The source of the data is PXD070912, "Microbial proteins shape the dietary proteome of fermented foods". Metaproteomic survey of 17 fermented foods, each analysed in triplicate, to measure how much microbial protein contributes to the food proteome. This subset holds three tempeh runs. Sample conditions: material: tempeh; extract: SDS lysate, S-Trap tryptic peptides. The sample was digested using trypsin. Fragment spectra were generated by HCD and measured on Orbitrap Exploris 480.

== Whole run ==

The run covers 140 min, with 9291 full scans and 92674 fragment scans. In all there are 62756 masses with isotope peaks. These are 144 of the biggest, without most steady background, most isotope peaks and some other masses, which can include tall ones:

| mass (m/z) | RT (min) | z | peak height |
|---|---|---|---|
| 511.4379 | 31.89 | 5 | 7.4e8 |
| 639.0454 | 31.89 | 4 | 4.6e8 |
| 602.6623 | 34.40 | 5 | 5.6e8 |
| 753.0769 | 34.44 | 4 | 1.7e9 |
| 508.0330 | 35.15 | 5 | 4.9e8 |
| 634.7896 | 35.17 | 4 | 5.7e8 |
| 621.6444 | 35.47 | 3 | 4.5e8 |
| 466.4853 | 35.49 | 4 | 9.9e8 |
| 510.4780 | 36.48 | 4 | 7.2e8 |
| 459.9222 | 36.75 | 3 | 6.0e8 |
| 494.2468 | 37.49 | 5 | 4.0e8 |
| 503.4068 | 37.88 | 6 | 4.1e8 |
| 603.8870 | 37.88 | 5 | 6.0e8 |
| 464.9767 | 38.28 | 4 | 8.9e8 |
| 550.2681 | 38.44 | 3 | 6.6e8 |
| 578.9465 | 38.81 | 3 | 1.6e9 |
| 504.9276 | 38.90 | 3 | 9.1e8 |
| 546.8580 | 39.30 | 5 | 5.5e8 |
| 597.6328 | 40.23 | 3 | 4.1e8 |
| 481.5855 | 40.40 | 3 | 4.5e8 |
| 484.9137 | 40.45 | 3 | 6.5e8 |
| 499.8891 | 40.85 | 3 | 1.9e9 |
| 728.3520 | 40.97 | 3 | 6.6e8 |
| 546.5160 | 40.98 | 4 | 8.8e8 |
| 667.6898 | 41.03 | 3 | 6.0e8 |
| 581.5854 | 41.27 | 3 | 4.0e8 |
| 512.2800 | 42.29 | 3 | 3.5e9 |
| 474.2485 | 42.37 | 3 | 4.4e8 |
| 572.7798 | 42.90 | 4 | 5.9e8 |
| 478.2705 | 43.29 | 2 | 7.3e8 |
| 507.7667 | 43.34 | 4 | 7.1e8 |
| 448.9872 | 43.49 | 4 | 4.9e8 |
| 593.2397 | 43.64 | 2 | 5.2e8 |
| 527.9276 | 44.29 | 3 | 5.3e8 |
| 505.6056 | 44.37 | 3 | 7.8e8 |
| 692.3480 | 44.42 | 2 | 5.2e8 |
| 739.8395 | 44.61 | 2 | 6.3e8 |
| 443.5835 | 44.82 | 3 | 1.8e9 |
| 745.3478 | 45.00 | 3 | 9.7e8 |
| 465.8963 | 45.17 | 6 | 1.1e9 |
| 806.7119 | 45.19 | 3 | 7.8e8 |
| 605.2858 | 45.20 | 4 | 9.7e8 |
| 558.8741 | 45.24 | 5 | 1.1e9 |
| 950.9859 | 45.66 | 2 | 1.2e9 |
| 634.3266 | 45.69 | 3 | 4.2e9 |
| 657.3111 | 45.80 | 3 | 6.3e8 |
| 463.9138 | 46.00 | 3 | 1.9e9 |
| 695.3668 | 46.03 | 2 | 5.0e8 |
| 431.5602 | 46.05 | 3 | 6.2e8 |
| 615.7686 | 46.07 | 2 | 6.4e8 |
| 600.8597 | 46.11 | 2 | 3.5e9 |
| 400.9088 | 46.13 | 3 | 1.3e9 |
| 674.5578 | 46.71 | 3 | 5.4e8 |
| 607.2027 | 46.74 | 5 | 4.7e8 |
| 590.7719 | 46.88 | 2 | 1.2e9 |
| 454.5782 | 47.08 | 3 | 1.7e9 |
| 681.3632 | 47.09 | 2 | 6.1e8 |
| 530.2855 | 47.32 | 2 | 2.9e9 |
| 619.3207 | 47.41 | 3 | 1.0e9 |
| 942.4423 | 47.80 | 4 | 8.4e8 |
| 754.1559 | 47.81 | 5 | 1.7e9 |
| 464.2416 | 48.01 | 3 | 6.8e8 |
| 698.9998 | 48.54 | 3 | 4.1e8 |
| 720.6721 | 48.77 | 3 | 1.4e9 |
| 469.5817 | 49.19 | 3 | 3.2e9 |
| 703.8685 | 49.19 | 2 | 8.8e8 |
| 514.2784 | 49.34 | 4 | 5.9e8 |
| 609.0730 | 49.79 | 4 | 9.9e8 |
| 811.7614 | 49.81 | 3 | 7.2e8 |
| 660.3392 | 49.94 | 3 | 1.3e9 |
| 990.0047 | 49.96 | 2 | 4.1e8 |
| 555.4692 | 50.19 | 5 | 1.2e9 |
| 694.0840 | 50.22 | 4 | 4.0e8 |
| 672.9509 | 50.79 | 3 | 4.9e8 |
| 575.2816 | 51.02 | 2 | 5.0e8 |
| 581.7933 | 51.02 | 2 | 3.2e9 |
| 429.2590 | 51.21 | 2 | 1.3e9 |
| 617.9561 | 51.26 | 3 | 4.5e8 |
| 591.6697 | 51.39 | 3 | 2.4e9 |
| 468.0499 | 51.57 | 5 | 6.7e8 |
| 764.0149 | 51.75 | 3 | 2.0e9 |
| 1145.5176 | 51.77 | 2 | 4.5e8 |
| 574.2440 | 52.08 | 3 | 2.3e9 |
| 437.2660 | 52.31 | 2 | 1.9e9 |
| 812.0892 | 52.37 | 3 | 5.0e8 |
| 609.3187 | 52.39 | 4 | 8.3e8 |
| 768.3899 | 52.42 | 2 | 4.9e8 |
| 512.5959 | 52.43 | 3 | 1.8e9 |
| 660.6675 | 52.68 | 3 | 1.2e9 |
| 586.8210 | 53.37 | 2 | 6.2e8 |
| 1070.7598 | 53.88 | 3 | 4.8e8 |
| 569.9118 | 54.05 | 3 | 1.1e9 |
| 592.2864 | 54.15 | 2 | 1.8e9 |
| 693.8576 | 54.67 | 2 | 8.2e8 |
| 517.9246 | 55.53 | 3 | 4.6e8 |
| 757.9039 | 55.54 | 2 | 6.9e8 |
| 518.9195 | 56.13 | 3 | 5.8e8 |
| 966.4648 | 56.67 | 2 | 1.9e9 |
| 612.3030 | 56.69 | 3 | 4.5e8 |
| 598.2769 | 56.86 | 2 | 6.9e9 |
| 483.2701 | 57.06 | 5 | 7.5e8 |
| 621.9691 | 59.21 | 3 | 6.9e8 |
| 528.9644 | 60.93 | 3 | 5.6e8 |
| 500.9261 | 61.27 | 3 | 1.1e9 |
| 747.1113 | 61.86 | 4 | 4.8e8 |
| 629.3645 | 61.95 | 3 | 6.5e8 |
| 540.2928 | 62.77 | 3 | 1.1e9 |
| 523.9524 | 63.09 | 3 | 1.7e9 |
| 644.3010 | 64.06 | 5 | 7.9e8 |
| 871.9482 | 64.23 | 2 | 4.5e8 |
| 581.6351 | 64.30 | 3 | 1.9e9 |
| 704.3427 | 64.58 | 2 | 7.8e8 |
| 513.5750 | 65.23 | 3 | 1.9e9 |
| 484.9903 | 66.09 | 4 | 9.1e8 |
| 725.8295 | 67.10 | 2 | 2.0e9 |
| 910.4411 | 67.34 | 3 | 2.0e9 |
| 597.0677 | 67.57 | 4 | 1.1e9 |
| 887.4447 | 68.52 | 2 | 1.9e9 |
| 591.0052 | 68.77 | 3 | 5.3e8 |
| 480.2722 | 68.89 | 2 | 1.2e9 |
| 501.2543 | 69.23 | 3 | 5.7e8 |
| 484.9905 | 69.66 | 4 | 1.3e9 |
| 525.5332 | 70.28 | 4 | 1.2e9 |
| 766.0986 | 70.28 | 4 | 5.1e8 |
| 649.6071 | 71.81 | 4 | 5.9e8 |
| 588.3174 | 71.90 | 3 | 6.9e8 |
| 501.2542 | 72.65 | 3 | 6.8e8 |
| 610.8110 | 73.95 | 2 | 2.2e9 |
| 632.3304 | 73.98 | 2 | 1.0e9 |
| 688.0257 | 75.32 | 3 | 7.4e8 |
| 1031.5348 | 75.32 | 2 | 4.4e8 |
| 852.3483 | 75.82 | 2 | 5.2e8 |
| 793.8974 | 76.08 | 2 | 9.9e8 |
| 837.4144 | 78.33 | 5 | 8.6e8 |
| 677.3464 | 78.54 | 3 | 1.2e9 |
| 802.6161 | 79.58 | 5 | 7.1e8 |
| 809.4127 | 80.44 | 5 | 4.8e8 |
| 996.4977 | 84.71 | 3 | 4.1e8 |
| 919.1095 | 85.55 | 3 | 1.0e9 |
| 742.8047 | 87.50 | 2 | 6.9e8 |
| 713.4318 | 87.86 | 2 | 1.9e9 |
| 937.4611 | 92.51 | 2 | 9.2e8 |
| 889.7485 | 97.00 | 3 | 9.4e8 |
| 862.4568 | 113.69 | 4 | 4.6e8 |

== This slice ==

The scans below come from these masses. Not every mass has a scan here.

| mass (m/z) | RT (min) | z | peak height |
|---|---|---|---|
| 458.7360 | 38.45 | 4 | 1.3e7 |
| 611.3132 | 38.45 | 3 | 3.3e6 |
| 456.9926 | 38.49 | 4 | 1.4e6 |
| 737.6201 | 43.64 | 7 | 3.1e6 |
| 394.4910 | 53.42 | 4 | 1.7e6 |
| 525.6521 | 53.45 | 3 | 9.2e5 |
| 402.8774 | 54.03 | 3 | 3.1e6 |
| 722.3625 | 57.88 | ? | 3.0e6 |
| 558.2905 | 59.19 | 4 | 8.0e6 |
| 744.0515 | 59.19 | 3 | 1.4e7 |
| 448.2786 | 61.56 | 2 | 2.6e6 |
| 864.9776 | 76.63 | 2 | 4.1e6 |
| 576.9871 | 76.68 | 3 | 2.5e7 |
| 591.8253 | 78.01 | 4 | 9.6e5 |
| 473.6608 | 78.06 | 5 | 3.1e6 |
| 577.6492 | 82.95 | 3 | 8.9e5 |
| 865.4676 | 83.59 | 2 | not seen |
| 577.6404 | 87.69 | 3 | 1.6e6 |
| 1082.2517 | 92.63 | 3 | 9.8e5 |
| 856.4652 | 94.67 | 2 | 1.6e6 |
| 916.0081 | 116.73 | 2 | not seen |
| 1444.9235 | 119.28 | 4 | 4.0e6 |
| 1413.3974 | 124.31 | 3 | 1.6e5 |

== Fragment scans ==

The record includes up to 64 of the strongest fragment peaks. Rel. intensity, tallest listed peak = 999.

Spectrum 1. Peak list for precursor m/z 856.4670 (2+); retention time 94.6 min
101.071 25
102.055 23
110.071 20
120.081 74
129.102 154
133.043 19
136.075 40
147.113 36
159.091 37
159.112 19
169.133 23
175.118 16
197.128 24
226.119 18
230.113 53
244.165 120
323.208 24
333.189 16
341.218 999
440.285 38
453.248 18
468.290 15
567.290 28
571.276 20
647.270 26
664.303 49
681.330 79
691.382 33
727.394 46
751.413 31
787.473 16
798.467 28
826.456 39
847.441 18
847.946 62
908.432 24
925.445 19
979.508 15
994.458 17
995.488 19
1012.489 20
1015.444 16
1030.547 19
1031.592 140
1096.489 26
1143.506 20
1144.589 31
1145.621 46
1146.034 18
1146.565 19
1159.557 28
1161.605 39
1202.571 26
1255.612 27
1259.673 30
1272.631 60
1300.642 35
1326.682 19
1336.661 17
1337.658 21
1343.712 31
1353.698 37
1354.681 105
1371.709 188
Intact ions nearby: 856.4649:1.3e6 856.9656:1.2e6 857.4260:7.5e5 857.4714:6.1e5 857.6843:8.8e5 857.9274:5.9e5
Annotated peaks: y1+ = 147.11, y2+ = 244.17, y3+ = 341.22, y4+ = 440.29, y7+ = 787.47, y9+ = 1031.59, y10+ = 1145.62, y11+ = 1259.67, y13++ = 751.41, b4+ = 453.25, b5+ = 567.29, b6+ = 681.33, b8+ = 925.45, b9+ = 1012.49, b10+ = 1159.56, b11+ = 1272.63, b12+ = 1371.71, y1-H2O+ = 129.10, y3-H2O+ = 323.21, b6-NH3+ = 664.30, b8-NH3+ = 908.43, b9-H2O+ = 994.46, b10-H2O++ = 571.28, b11-NH3+ = 1255.61, b12-H2O+ = 1353.70, b12-NH3+ = 1354.68, a12+ = 1343.71, p-H2O++ = 847.44, p-NH3++ = 847.95, int(VP-CO) = 169.13, int(VP) = 197.13, int(PFSFLV) = 691.38, Imm-Q = 101.07, Imm-F = 120.08
What it could be:
1) [Gln->pyro-Glu]-QVKNNNPFSFLVPPK (secure, 99%)

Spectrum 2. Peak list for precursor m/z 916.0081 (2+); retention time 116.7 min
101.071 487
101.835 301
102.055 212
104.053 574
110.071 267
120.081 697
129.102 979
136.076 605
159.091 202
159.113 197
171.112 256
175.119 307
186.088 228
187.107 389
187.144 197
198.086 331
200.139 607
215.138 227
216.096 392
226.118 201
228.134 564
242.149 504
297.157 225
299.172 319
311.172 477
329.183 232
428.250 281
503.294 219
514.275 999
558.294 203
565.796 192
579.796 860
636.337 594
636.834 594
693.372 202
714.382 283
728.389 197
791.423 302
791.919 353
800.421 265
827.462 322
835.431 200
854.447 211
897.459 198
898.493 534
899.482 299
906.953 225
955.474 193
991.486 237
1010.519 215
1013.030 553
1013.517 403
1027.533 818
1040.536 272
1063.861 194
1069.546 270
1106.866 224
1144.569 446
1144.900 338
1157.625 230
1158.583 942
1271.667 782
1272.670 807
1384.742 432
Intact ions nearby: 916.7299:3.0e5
Annotated peaks: b2+ = 171.11, b4+ = 329.18, b7+ = 714.38, b8+ = 827.46, b9+ = 898.49, b10+ = 1027.53, b10++ = 514.28, b11+ = 1158.58, b11++ = 579.80, b12+ = 1271.67, b12++ = 636.34, b13+ = 1384.74, b15++ = 800.42, y4-H2O+ = 428.25, b4-H2O+ = 311.17, b10-NH3+ = 1010.52, b15-H2O++ = 791.42, b15-NH3++ = 791.92, Imm-Q = 101.07, Imm-E = 102.06, Imm-M = 104.05, b12++ 13C = 636.83, b12+ 13C = 1272.67
What it could be:
1) VASAKQELAEMILQSVL via the M+1 peak (secure, 99%)

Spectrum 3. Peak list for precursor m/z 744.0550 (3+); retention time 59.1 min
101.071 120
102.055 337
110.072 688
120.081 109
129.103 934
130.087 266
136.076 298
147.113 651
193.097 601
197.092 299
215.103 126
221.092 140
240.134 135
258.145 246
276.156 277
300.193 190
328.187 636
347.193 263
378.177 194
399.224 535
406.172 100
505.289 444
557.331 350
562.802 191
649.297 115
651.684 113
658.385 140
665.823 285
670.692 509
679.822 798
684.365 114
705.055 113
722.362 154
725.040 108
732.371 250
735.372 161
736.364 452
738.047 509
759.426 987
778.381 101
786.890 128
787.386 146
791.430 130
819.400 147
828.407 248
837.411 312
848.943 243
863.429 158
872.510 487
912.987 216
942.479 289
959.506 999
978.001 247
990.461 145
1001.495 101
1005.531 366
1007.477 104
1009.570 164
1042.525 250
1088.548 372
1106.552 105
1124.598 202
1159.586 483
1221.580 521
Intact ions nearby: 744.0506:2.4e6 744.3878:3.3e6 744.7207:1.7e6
Annotated peaks: y1+ = 147.11, y2+ = 276.16, y3+ = 347.19, y5+ = 557.33, y6+ = 658.39, y7+ = 759.43, y8+ = 872.51, y9+ = 1009.57, y9++ = 505.29, y10+ = 1124.60, y10++ = 562.80, y13++ = 684.37, y15++ = 791.43, y16++ = 848.94, y17++ = 912.99, y19+++ = 651.68, y20++ = 1005.53, y20+++ = 670.69, y21+++ = 725.04, b2+ = 221.09, b5+ = 406.17, b7+ = 649.30, b9+ = 863.43, b11+ = 1007.48, b12+ = 1106.55, b13+ = 1221.58, b14++ = 679.82, b15++ = 736.36, b16++ = 786.89, b17++ = 837.41, b19++ = 942.48, b20++ = 978.00, b21++ = 1042.53, y1-H2O+ = 129.10, y1-NH3+ = 130.09, y2-H2O+ = 258.15, b11-NH3+ = 990.46, b12-H2O+ = 1088.55, b16-NH3++ = 778.38, b17-H2O++ = 828.41, a2+ = 193.10, a5+ = 378.18, p-H2O+++ = 738.05, int(VD) = 215.10, Imm-E = 102.06, Imm-H = 110.07, Imm-Y = 136.08, b16++ 13C = 787.39
What it could be:
1) GYGGAKDTIGSVDHITTPLAEK (secure, 99%)

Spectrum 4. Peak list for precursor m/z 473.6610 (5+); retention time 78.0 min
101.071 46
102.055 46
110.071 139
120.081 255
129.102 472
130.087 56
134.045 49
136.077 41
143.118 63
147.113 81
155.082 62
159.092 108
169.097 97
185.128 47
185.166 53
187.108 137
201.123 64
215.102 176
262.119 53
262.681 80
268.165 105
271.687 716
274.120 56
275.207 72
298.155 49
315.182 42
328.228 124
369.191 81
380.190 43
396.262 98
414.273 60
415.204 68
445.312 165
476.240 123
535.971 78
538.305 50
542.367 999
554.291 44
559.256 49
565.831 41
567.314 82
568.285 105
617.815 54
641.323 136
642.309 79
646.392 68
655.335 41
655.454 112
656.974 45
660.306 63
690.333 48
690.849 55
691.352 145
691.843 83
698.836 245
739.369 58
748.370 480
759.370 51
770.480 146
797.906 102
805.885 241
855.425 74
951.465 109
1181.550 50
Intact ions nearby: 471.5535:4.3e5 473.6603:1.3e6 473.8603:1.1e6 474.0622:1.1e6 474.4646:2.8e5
Annotated peaks: y1+ = 147.11, y2+ = 275.21, y4+ = 445.31, y5+ = 542.37, y5++ = 271.69, y6+ = 655.45, y6++ = 328.23, y7+ = 770.48, y10++ = 565.83, y15+++ = 535.97, b2+ = 215.10, b6+ = 759.37, b6++ = 380.19, b10++ = 568.29, b11++ = 617.82, b12++ = 691.35, b13++ = 748.37, b14++ = 797.91, b15++ = 855.43, y1-H2O+ = 129.10, y1-NH3+ = 130.09, b13-H2O++ = 739.37, b17-H2O++ = 951.47, a2+ = 187.11, int(PG) = 155.08, int(PA) = 169.10, int(FN) = 262.12, int(LPG) = 268.17, int(WK) = 315.18, int(PGLK) = 396.26, int(DWKE) = 559.26, Imm-E = 102.06, Imm-H = 110.07, Imm-F = 120.08, Imm-W = 159.09
What it could be:
1) VDWKETPAAHVFNVDLPGLKK (secure, 99%)

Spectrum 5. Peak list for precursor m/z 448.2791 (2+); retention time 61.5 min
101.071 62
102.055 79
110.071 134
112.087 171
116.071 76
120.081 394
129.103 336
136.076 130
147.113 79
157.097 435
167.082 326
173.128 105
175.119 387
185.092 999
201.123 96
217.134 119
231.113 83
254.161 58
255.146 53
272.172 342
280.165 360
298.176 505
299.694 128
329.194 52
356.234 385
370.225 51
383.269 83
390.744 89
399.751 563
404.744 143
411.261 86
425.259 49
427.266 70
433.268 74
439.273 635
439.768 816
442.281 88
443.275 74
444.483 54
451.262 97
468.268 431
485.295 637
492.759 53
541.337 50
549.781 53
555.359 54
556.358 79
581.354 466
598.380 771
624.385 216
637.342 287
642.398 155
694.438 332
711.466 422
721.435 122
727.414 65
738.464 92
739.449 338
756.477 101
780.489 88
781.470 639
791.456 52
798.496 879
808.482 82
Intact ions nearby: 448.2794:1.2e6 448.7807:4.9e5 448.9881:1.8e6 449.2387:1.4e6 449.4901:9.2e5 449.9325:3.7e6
Annotated peaks: y1+ = 175.12, y2+ = 272.17, y4+ = 485.30, y5+ = 598.38, y5++ = 299.69, y6+ = 711.47, y6++ = 356.23, y7+ = 798.50, y7++ = 399.75, b2+ = 185.09, b3+ = 298.18, b4+ = 411.26, b6+ = 624.39, b7+ = 721.44, y2-H2O+ = 254.16, y2-NH3+ = 255.15, y4-NH3+ = 468.27, y5-NH3+ = 581.35, y6-NH3+ = 694.44, y7-H2O+ = 780.49, y7-NH3+ = 781.47, y7-H2O++ = 390.74, b2-H2O+ = 167.08, b3-H2O+ = 280.17, a2+ = 157.10, a4+ = 383.27, p-H2O++ = 439.27, p-NH3++ = 439.77, int(SI-CO) = 173.13, int(SI) = 201.12, Imm-R-NH3 = 112.09
What it could be:
1) PSIIGRPR (secure, 99%)

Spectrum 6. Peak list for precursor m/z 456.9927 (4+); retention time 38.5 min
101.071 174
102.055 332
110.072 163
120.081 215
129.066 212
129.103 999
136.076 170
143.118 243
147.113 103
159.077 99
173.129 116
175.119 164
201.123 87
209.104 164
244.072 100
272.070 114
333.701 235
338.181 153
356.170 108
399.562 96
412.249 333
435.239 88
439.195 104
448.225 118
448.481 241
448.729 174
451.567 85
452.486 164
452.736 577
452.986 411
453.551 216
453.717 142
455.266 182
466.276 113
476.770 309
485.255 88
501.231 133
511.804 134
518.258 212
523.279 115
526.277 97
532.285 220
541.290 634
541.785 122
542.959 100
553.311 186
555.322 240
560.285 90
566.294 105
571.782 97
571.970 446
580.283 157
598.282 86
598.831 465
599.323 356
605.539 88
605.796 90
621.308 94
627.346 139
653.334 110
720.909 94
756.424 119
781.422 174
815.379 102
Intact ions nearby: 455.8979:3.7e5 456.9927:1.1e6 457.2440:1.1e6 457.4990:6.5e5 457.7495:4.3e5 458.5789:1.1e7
Annotated peaks: y1+ = 175.12, y2+ = 338.18, y3+ = 466.28, y4+ = 553.31, y5++ = 333.70, y6+ = 781.42, y7++ = 455.27, y8++ = 511.80, y9++ = 555.32, y10++ = 598.83, y10+++ = 399.56, y12+++ = 485.26, y13+++ = 523.28, y14+++ = 566.29, b4+ = 501.23, b10++ = 580.28, p-H2O++++ = 452.49, p-NH3++++ = 452.74, Imm-Q = 101.07, Imm-E = 102.06, Imm-Y = 136.08, p-NH3++++ 13C = 452.99
What it could be:
1) KENEQSSLKDISKYR (secure, 99%)

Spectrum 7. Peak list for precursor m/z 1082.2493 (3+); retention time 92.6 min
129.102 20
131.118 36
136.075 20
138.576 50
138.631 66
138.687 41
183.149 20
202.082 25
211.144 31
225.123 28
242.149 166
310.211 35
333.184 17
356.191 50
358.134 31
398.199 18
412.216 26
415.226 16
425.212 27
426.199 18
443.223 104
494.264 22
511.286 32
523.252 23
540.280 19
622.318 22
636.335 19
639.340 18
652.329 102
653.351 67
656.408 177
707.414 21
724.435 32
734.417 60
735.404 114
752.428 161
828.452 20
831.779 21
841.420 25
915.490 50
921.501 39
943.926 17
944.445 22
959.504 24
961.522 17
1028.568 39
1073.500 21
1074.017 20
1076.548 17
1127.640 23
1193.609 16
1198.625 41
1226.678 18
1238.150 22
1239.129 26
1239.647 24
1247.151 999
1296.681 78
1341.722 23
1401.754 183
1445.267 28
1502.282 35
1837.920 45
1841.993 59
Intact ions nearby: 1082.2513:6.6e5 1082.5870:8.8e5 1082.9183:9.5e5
Annotated peaks: y3+ = 333.18, y6+ = 656.41, y8+ = 828.45, y9+ = 915.49, y10+ = 1028.57, y11+ = 1127.64, y13+ = 1341.72, y18+ = 1841.99, y18++ = 921.50, y23++ = 1198.63, y24++ = 1247.15, y25++ = 1296.68, y27++ = 1401.75, y28++ = 1445.27, y29++ = 1502.28, b2+ = 242.15, b3+ = 356.19, b4+ = 443.22, b5+ = 540.28, b6+ = 653.35, b7+ = 752.43, y24-H2O++ = 1238.15, b2-NH3+ = 225.12, b4-H2O+ = 425.21, b4-NH3+ = 426.20, b5-NH3+ = 523.25, b6-NH3+ = 636.34, b7-H2O+ = 734.42, b7-NH3+ = 735.40, a4+ = 415.23, a7+ = 724.44, int(PI-CO) = 183.15, int(NS) = 202.08, int(PI) = 211.14, int(PIV) = 310.21, int(NSPI) = 412.22, int(PPTLQD) = 652.33
What it could be:
1) LQNSPIVPPTLQDPTSSKDVVISGDPLISAR (secure, 99%)

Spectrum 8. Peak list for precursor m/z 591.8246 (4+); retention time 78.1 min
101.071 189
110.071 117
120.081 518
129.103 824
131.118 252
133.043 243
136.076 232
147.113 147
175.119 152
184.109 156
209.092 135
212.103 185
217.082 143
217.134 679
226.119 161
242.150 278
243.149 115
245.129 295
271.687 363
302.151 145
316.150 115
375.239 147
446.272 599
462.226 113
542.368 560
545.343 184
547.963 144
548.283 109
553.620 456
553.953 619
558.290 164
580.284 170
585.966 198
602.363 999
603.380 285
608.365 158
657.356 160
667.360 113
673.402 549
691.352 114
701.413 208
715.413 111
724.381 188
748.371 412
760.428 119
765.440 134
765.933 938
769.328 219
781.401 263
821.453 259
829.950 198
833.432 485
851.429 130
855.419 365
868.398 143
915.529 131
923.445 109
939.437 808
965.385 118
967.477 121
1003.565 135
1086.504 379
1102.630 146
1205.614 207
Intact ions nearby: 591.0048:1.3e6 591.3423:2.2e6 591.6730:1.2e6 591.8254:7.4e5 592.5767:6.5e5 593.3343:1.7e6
Same neutral mass as scan 4, in a different charge state and at about the same time. Recurring here: that scan's b12++, b13++, b15++, y1+, y5+ and y5++.
Annotated peaks: y1+ = 147.11, y5+ = 542.37, y5++ = 271.69, b12++ = 691.35, b13++ = 748.37, b15++ = 855.42, y1-H2O+ = 129.10, Imm-H = 110.07, Imm-F = 120.08
What it could be:
1) VDWKETPAAHVFNVDLPGLKK (probable, 90%)

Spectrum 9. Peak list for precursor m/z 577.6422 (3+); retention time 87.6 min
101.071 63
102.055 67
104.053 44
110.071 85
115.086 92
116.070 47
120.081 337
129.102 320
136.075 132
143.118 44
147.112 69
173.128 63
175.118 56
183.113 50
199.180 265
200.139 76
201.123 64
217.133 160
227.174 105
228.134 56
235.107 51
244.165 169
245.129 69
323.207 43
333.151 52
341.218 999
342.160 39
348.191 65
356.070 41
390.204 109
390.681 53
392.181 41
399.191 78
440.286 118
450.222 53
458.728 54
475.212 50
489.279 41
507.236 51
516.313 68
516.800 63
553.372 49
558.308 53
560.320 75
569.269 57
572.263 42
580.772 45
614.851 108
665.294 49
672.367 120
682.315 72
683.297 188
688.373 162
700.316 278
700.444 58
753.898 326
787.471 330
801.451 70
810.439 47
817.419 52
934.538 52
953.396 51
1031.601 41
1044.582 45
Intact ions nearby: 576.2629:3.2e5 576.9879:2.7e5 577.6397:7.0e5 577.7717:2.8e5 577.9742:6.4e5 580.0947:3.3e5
Annotated peaks: y1+ = 147.11, y2+ = 244.17, y3+ = 341.22, y4+ = 440.29, y5+ = 553.37, y6+ = 700.44, y7+ = 787.47, y8+ = 934.54, y9+ = 1031.60, b2+ = 228.13, b7++ = 399.19, y1-H2O+ = 129.10, y3-H2O+ = 323.21, b6-H2O+ = 682.32, b6-NH3+ = 683.30, b7-NH3++ = 390.68, b9-H2O++ = 507.24, b10-H2O++ = 580.77, a1+ = 101.07, a2+ = 200.14, int(PF-CO) = 217.13, int(FS) = 235.11, int(PF) = 245.13, int(SFL) = 348.19, Imm-F = 120.08
What it could be:
1) QVKN[Deamidated]N[Deamidated]NPFSFLVPPK (outside chance, 30%)
2) QVKN[Deamidated]NN[Deamidated]PFSFLVPPK (outside chance, 25%)
3) QVKNN[Deamidated]N[Deamidated]PFSFLVPPK (outside chance, 20%)
4) Q[Deamidated]VKN[Deamidated]NNPFSFLVPPK (outside chance, 5%)

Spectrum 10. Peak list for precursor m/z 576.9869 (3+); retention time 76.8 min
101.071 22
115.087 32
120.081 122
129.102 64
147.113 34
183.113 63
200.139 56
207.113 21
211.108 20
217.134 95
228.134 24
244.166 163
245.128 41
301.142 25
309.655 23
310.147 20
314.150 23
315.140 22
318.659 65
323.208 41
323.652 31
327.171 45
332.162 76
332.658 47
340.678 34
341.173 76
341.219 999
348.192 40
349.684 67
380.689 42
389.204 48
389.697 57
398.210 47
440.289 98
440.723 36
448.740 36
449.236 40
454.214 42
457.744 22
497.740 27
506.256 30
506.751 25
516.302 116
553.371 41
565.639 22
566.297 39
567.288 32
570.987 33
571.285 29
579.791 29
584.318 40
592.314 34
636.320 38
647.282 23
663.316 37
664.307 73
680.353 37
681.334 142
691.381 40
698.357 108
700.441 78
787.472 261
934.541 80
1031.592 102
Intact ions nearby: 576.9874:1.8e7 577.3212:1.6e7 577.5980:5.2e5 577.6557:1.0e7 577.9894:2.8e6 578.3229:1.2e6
Against scan 1, this peptide measures about 17.02 Da heavier. Shared peaks include that scan's y1+, y2+, y3+, y4+, y7+ and y9+. Shifted by that mass: that scan's b5+ to 584.32, b6+ to 698.36.
Annotated peaks: y1+ = 147.11, y2+ = 244.17, y3+ = 341.22, y4+ = 440.29, y5+ = 553.37, y6+ = 700.44, y7+ = 787.47, y8+ = 934.54, y9+ = 1031.59, y9++ = 516.30, b2+ = 228.13, b5+ = 584.32, b6+ = 698.36, b6++ = 349.68, b7++ = 398.21, y1-H2O+ = 129.10, y3-H2O+ = 323.21, b2-NH3+ = 211.11, b5-NH3+ = 567.29, b6-H2O+ = 680.35, b6-NH3+ = 681.33, b6-H2O++ = 340.68, b6-NH3++ = 341.17, b7-H2O++ = 389.20, b7-NH3++ = 389.70, b9-H2O++ = 506.26, b9-NH3++ = 506.75, b10-H2O++ = 579.79, a1+ = 101.07, a2+ = 200.14, p-H2O+++ = 570.99, int(PF-CO) = 217.13, int(PF) = 245.13, int(PFS-H2O) = 314.15, int(PFS) = 332.16, int(SFL) = 348.19, int(PFSFL) = 592.31, int(PFSFLV) = 691.38, Imm-F = 120.08
What it could be:
1) QVKNNNPFSFLVPPK (secure, 99%)

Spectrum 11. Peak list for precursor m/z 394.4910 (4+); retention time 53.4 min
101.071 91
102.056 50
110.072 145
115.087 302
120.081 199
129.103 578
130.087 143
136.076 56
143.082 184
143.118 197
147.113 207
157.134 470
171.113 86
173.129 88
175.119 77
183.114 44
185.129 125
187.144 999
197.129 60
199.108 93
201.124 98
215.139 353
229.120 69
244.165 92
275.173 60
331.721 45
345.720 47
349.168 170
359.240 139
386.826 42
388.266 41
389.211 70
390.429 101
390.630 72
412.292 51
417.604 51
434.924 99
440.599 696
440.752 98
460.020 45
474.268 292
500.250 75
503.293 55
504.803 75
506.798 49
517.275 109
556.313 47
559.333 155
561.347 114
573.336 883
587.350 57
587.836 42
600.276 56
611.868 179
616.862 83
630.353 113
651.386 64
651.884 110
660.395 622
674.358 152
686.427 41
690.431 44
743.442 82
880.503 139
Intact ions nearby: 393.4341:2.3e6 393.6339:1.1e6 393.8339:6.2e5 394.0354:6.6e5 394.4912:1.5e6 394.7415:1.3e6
Annotated peaks: y1+ = 147.11, y3+ = 275.17, y4+ = 389.21, y5+ = 517.28, y6+ = 630.35, y7+ = 743.44, y8+ = 880.50, y8++ = 440.75, y9++ = 504.80, y10++ = 561.35, y11++ = 611.87, y12++ = 660.40, y12+++ = 440.60, b2+ = 143.08, y1-H2O+ = 129.10, y1-NH3+ = 130.09, y2-NH3+ = 201.12, y5-NH3+ = 500.25, y12-H2O++ = 651.39, y12-NH3++ = 651.88, a2+ = 115.09, int(PTIKHL) = 690.43, Imm-Q = 101.07, Imm-H = 110.07
What it could be:
1) AAIPTIKHLIQNGAK (secure, 99%)

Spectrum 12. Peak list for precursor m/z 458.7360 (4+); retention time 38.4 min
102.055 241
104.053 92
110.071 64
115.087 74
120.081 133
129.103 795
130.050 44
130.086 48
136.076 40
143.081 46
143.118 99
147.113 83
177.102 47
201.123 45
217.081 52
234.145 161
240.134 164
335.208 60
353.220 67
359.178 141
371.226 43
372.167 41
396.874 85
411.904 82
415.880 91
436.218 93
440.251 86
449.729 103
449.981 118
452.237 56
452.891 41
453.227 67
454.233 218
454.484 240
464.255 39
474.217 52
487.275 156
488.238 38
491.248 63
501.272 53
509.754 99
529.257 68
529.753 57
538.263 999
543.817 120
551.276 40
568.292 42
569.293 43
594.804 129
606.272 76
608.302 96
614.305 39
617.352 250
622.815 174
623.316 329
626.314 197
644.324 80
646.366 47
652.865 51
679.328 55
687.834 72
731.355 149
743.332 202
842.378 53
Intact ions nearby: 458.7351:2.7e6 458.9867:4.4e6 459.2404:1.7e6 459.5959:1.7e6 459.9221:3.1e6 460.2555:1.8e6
Annotated peaks: y1+ = 147.11, y2+ = 234.15, y4+ = 491.25, y5+ = 606.27, y6+ = 743.33, y6++ = 372.17, y7++ = 436.22, y8++ = 509.75, y9++ = 538.26, y9+++ = 359.18, y10++ = 594.80, y10+++ = 396.87, y11++ = 623.32, y11+++ = 415.88, y12++ = 687.83, y13++ = 731.36, y15+++ = 568.29, b3+ = 371.23, b6+ = 644.32, y1-H2O+ = 129.10, y1-NH3+ = 130.09, y4-NH3+ = 474.22, y9-H2O++ = 529.26, y9-NH3++ = 529.75, y11-H2O++ = 614.31, y12-NH3++ = 679.33, b2-H2O+ = 240.13, b3-H2O+ = 353.22, b4-H2O+ = 440.25, b5-H2O+ = 569.29, b6-H2O+ = 626.31, a1+ = 102.06, p-H2O++++ = 454.23, p-NH3++++ = 454.48, int(LS) = 201.12, int(SE) = 217.08, Imm-H = 110.07, Imm-F = 120.08
What it could be:
1) EKLSEGLGFKHDQESK (secure, 99%)

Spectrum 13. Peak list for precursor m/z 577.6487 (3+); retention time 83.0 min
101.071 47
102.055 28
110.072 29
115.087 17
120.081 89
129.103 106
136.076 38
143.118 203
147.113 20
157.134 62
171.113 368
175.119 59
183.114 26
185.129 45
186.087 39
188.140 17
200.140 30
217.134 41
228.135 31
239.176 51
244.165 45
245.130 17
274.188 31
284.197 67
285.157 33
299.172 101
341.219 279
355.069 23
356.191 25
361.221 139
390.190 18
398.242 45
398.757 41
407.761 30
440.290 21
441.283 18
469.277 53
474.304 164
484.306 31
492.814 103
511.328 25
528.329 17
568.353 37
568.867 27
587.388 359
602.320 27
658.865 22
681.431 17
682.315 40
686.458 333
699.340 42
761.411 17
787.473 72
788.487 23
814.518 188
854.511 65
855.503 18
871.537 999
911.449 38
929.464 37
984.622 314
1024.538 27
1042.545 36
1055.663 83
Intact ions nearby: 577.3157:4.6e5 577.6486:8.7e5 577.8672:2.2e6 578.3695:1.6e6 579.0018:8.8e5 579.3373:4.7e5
Annotated peaks: y1+ = 147.11, y2+ = 244.17, y3+ = 341.22, y3++ = 171.11, y4+ = 440.29, y7+ = 787.47, b2+ = 228.14, b6+ = 699.34, y1-H2O+ = 129.10, b6-NH3+ = 682.32, b7-NH3++ = 390.19, a1+ = 101.07, a2+ = 200.14, Imm-F = 120.08
What it could be:
1) QVKNNN[Deamidated]PFSFLVPPK via the M+1 peak (outside chance, 20%)
2) QVKN[Deamidated]NNPFSFLVPPK via the M+1 peak (outside chance, 20%)

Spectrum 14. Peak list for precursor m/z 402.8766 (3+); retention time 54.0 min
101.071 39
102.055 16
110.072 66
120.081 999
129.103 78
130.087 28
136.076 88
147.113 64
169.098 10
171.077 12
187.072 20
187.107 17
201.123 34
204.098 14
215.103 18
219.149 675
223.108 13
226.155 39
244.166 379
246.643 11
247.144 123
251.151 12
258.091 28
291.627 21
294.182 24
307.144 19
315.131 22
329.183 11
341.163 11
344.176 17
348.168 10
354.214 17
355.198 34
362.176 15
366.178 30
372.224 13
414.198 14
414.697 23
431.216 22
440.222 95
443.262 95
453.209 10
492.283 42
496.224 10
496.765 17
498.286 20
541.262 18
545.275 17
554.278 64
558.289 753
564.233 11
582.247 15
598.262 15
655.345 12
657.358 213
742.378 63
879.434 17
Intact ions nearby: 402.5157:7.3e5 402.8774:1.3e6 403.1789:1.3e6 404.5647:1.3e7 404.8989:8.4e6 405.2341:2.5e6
Annotated peaks: y1+ = 147.11, y2+ = 294.18, y4+ = 492.28, y4++ = 246.64, y5+ = 655.35, y6+ = 742.38, y7+ = 879.43, y7++ = 440.22, y8++ = 496.77, y9++ = 554.28, b2+ = 215.10, y1-H2O+ = 129.10, y1-NH3+ = 130.09, y7-H2O++ = 431.22, y9-H2O++ = 545.28, a2+ = 187.11, int(DIH) = 366.18, int(DIHS) = 453.21, Imm-H = 110.07, Imm-F = 120.08, Imm-Y = 136.08
What it could be:
1) VDIHSYPTFK (secure, 99%)

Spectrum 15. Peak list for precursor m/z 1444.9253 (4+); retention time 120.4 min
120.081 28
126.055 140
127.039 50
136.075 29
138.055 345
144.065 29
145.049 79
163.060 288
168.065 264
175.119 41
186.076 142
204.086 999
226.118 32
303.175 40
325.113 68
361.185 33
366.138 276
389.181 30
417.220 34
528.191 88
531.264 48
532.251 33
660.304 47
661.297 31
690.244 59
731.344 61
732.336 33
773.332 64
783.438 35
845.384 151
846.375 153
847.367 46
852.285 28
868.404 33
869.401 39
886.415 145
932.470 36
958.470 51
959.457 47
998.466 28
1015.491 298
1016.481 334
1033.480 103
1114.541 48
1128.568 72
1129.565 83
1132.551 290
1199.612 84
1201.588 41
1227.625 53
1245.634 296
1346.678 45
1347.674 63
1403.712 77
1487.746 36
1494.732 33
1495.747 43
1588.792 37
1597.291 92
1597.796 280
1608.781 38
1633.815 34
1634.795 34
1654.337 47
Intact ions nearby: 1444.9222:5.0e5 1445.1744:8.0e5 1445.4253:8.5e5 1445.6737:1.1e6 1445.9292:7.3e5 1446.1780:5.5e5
Annotated peaks: nothing assigned
What it could be: none found

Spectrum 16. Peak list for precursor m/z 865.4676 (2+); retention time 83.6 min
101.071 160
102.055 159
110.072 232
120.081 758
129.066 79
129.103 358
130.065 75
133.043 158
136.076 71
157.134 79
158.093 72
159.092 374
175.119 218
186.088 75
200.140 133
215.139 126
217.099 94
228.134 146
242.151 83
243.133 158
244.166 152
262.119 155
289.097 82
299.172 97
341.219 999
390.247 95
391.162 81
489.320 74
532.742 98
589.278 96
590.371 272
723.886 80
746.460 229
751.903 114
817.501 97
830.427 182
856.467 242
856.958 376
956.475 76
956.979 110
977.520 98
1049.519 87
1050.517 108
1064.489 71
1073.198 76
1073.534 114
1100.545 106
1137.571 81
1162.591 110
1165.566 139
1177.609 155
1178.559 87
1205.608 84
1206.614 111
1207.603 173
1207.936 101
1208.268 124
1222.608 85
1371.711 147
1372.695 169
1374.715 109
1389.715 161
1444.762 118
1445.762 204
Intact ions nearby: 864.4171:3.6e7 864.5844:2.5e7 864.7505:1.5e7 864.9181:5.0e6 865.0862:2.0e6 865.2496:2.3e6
Annotated peaks: y2+ = 244.17, y3+ = 341.22, y12+ = 1374.72, y13++ = 751.90, b2+ = 228.13, b12+ = 1389.72, y1-H2O+ = 129.10, b12-H2O+ = 1371.71, b12-NH3+ = 1372.70, a1+ = 101.07, a2+ = 200.14, p-H2O++ = 856.47, p-NH3++ = 856.96, Imm-F = 120.08
What it could be:
1) QVKN[Deamidated]NNPFSFLVPPK (outside chance, 30%)
2) QVKNN[Deamidated]NPFSFLVPPK (outside chance, 30%)
3) QVKNNN[Deamidated]PFSFLVPPK (outside chance, 10%)

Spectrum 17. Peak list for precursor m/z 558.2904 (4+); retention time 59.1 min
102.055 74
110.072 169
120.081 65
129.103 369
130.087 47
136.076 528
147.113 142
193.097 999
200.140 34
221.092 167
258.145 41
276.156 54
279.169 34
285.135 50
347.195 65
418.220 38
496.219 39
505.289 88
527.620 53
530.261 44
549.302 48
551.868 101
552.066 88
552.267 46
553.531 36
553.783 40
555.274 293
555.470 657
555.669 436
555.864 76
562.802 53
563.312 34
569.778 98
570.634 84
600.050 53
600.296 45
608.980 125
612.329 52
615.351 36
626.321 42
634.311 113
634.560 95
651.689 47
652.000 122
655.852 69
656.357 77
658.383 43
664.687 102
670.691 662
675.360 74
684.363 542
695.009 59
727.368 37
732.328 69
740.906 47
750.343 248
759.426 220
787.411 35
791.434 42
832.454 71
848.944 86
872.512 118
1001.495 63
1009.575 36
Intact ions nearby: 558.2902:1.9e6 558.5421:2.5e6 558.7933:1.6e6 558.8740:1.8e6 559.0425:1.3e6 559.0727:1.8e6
The same neutral mass as scan 3, in a different charge state and at about the same time. Shared peaks include that scan's y9+, y9++, y10++, y13++, y15++, y16++, y19+++ and y20+++.
Annotated peaks: y1+ = 147.11, y2+ = 276.16, y3+ = 347.20, y5++ = 279.17, y6+ = 658.38, y7+ = 759.43, y8+ = 872.51, y9+ = 1009.58, y9++ = 505.29, y10++ = 562.80, y12++ = 655.85, y13++ = 684.36, y14++ = 740.91, y15++ = 791.43, y16++ = 848.94, y19+++ = 651.69, y20+++ = 670.69, b2+ = 221.09, b8+ = 750.34, b12++ = 553.78, y1-H2O+ = 129.10, y1-NH3+ = 130.09, y2-H2O+ = 258.15, y13-H2O++ = 675.36, b8-H2O+ = 732.33, a2+ = 193.10, int(AK) = 200.14, Imm-E = 102.06, Imm-H = 110.07, Imm-Y = 136.08, y12++ 13C = 656.36
What it could be:
1) GYGGAKDTIGSVDHITTPLAEK (secure, 99%)

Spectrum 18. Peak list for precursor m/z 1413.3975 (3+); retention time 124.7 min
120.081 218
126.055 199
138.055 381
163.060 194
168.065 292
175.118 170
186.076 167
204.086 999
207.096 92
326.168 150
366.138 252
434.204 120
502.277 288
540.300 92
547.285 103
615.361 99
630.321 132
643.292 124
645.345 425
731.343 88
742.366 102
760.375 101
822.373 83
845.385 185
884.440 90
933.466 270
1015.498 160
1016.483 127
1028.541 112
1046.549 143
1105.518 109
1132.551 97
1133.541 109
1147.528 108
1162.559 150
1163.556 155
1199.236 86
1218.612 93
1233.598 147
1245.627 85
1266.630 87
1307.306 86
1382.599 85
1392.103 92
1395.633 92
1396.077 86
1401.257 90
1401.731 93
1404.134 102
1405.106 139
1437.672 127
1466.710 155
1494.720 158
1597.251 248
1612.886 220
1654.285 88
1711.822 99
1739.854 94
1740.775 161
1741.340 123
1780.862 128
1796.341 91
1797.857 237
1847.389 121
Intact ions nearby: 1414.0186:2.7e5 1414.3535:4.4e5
Annotated peaks: y1+ = 175.12, y6+ = 731.34, y7+ = 845.39, y9+ = 1015.50, b10+ = 1132.55, b11+ = 1245.63, Imm-F = 120.08
What it could be:
1) AELSEQDIFVIPAGYPVVVNATSNLNFFAIGINAENNQR via the M+3 peak (uncertain, 45%)
2) AELSEQDIFVIPAGYPVVVNATSN[Deamidated]LNFFAIGINAENNQR via the M+2 peak (outside chance, 5%)

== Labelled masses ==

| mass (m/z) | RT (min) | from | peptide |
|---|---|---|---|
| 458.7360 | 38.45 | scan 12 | EKLSEGLGFKHDQESK |
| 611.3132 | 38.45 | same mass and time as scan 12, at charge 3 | EKLSEGLGFKHDQESK |
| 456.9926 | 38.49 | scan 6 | KENEQSSLKDISKYR |
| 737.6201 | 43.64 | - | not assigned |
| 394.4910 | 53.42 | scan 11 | AAIPTIKHLIQNGAK |
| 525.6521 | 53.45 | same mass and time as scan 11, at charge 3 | AAIPTIKHLIQNGAK |
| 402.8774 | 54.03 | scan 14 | VDIHSYPTFK |
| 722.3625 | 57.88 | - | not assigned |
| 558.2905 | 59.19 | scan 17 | GYGGAKDTIGSVDHITTPLAEK |
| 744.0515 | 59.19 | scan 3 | GYGGAKDTIGSVDHITTPLAEK |
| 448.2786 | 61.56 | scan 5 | PSIIGRPR |
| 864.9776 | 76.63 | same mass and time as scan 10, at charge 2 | QVKNNNPFSFLVPPK |
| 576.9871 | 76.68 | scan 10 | QVKNNNPFSFLVPPK |
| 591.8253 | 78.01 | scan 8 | VDWKETPAAHVFNVDLPGLKK |
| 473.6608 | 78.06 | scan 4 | VDWKETPAAHVFNVDLPGLKK |
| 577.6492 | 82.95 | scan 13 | QVKNNN[Deamidated]PFSFLVPPK via the M+1 peak (only a guess) |
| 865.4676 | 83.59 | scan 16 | QVKN[Deamidated]NNPFSFLVPPK (only a guess) |
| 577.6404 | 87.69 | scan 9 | QVKN[Deamidated]N[Deamidated]NPFSFLVPPK (site uncertain) |
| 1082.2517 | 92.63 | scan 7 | LQNSPIVPPTLQDPTSSKDVVISGDPLISAR |
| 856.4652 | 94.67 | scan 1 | [Gln->pyro-Glu]-QVKNNNPFSFLVPPK |
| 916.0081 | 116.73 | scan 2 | VASAKQELAEMILQSVL via the M+1 peak |
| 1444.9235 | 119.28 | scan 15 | not assigned |
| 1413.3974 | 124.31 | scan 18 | AELSEQDIFVIPAGYPVVVNATSNLNFFAIGINAENNQR via the M+3 peak (only a guess) |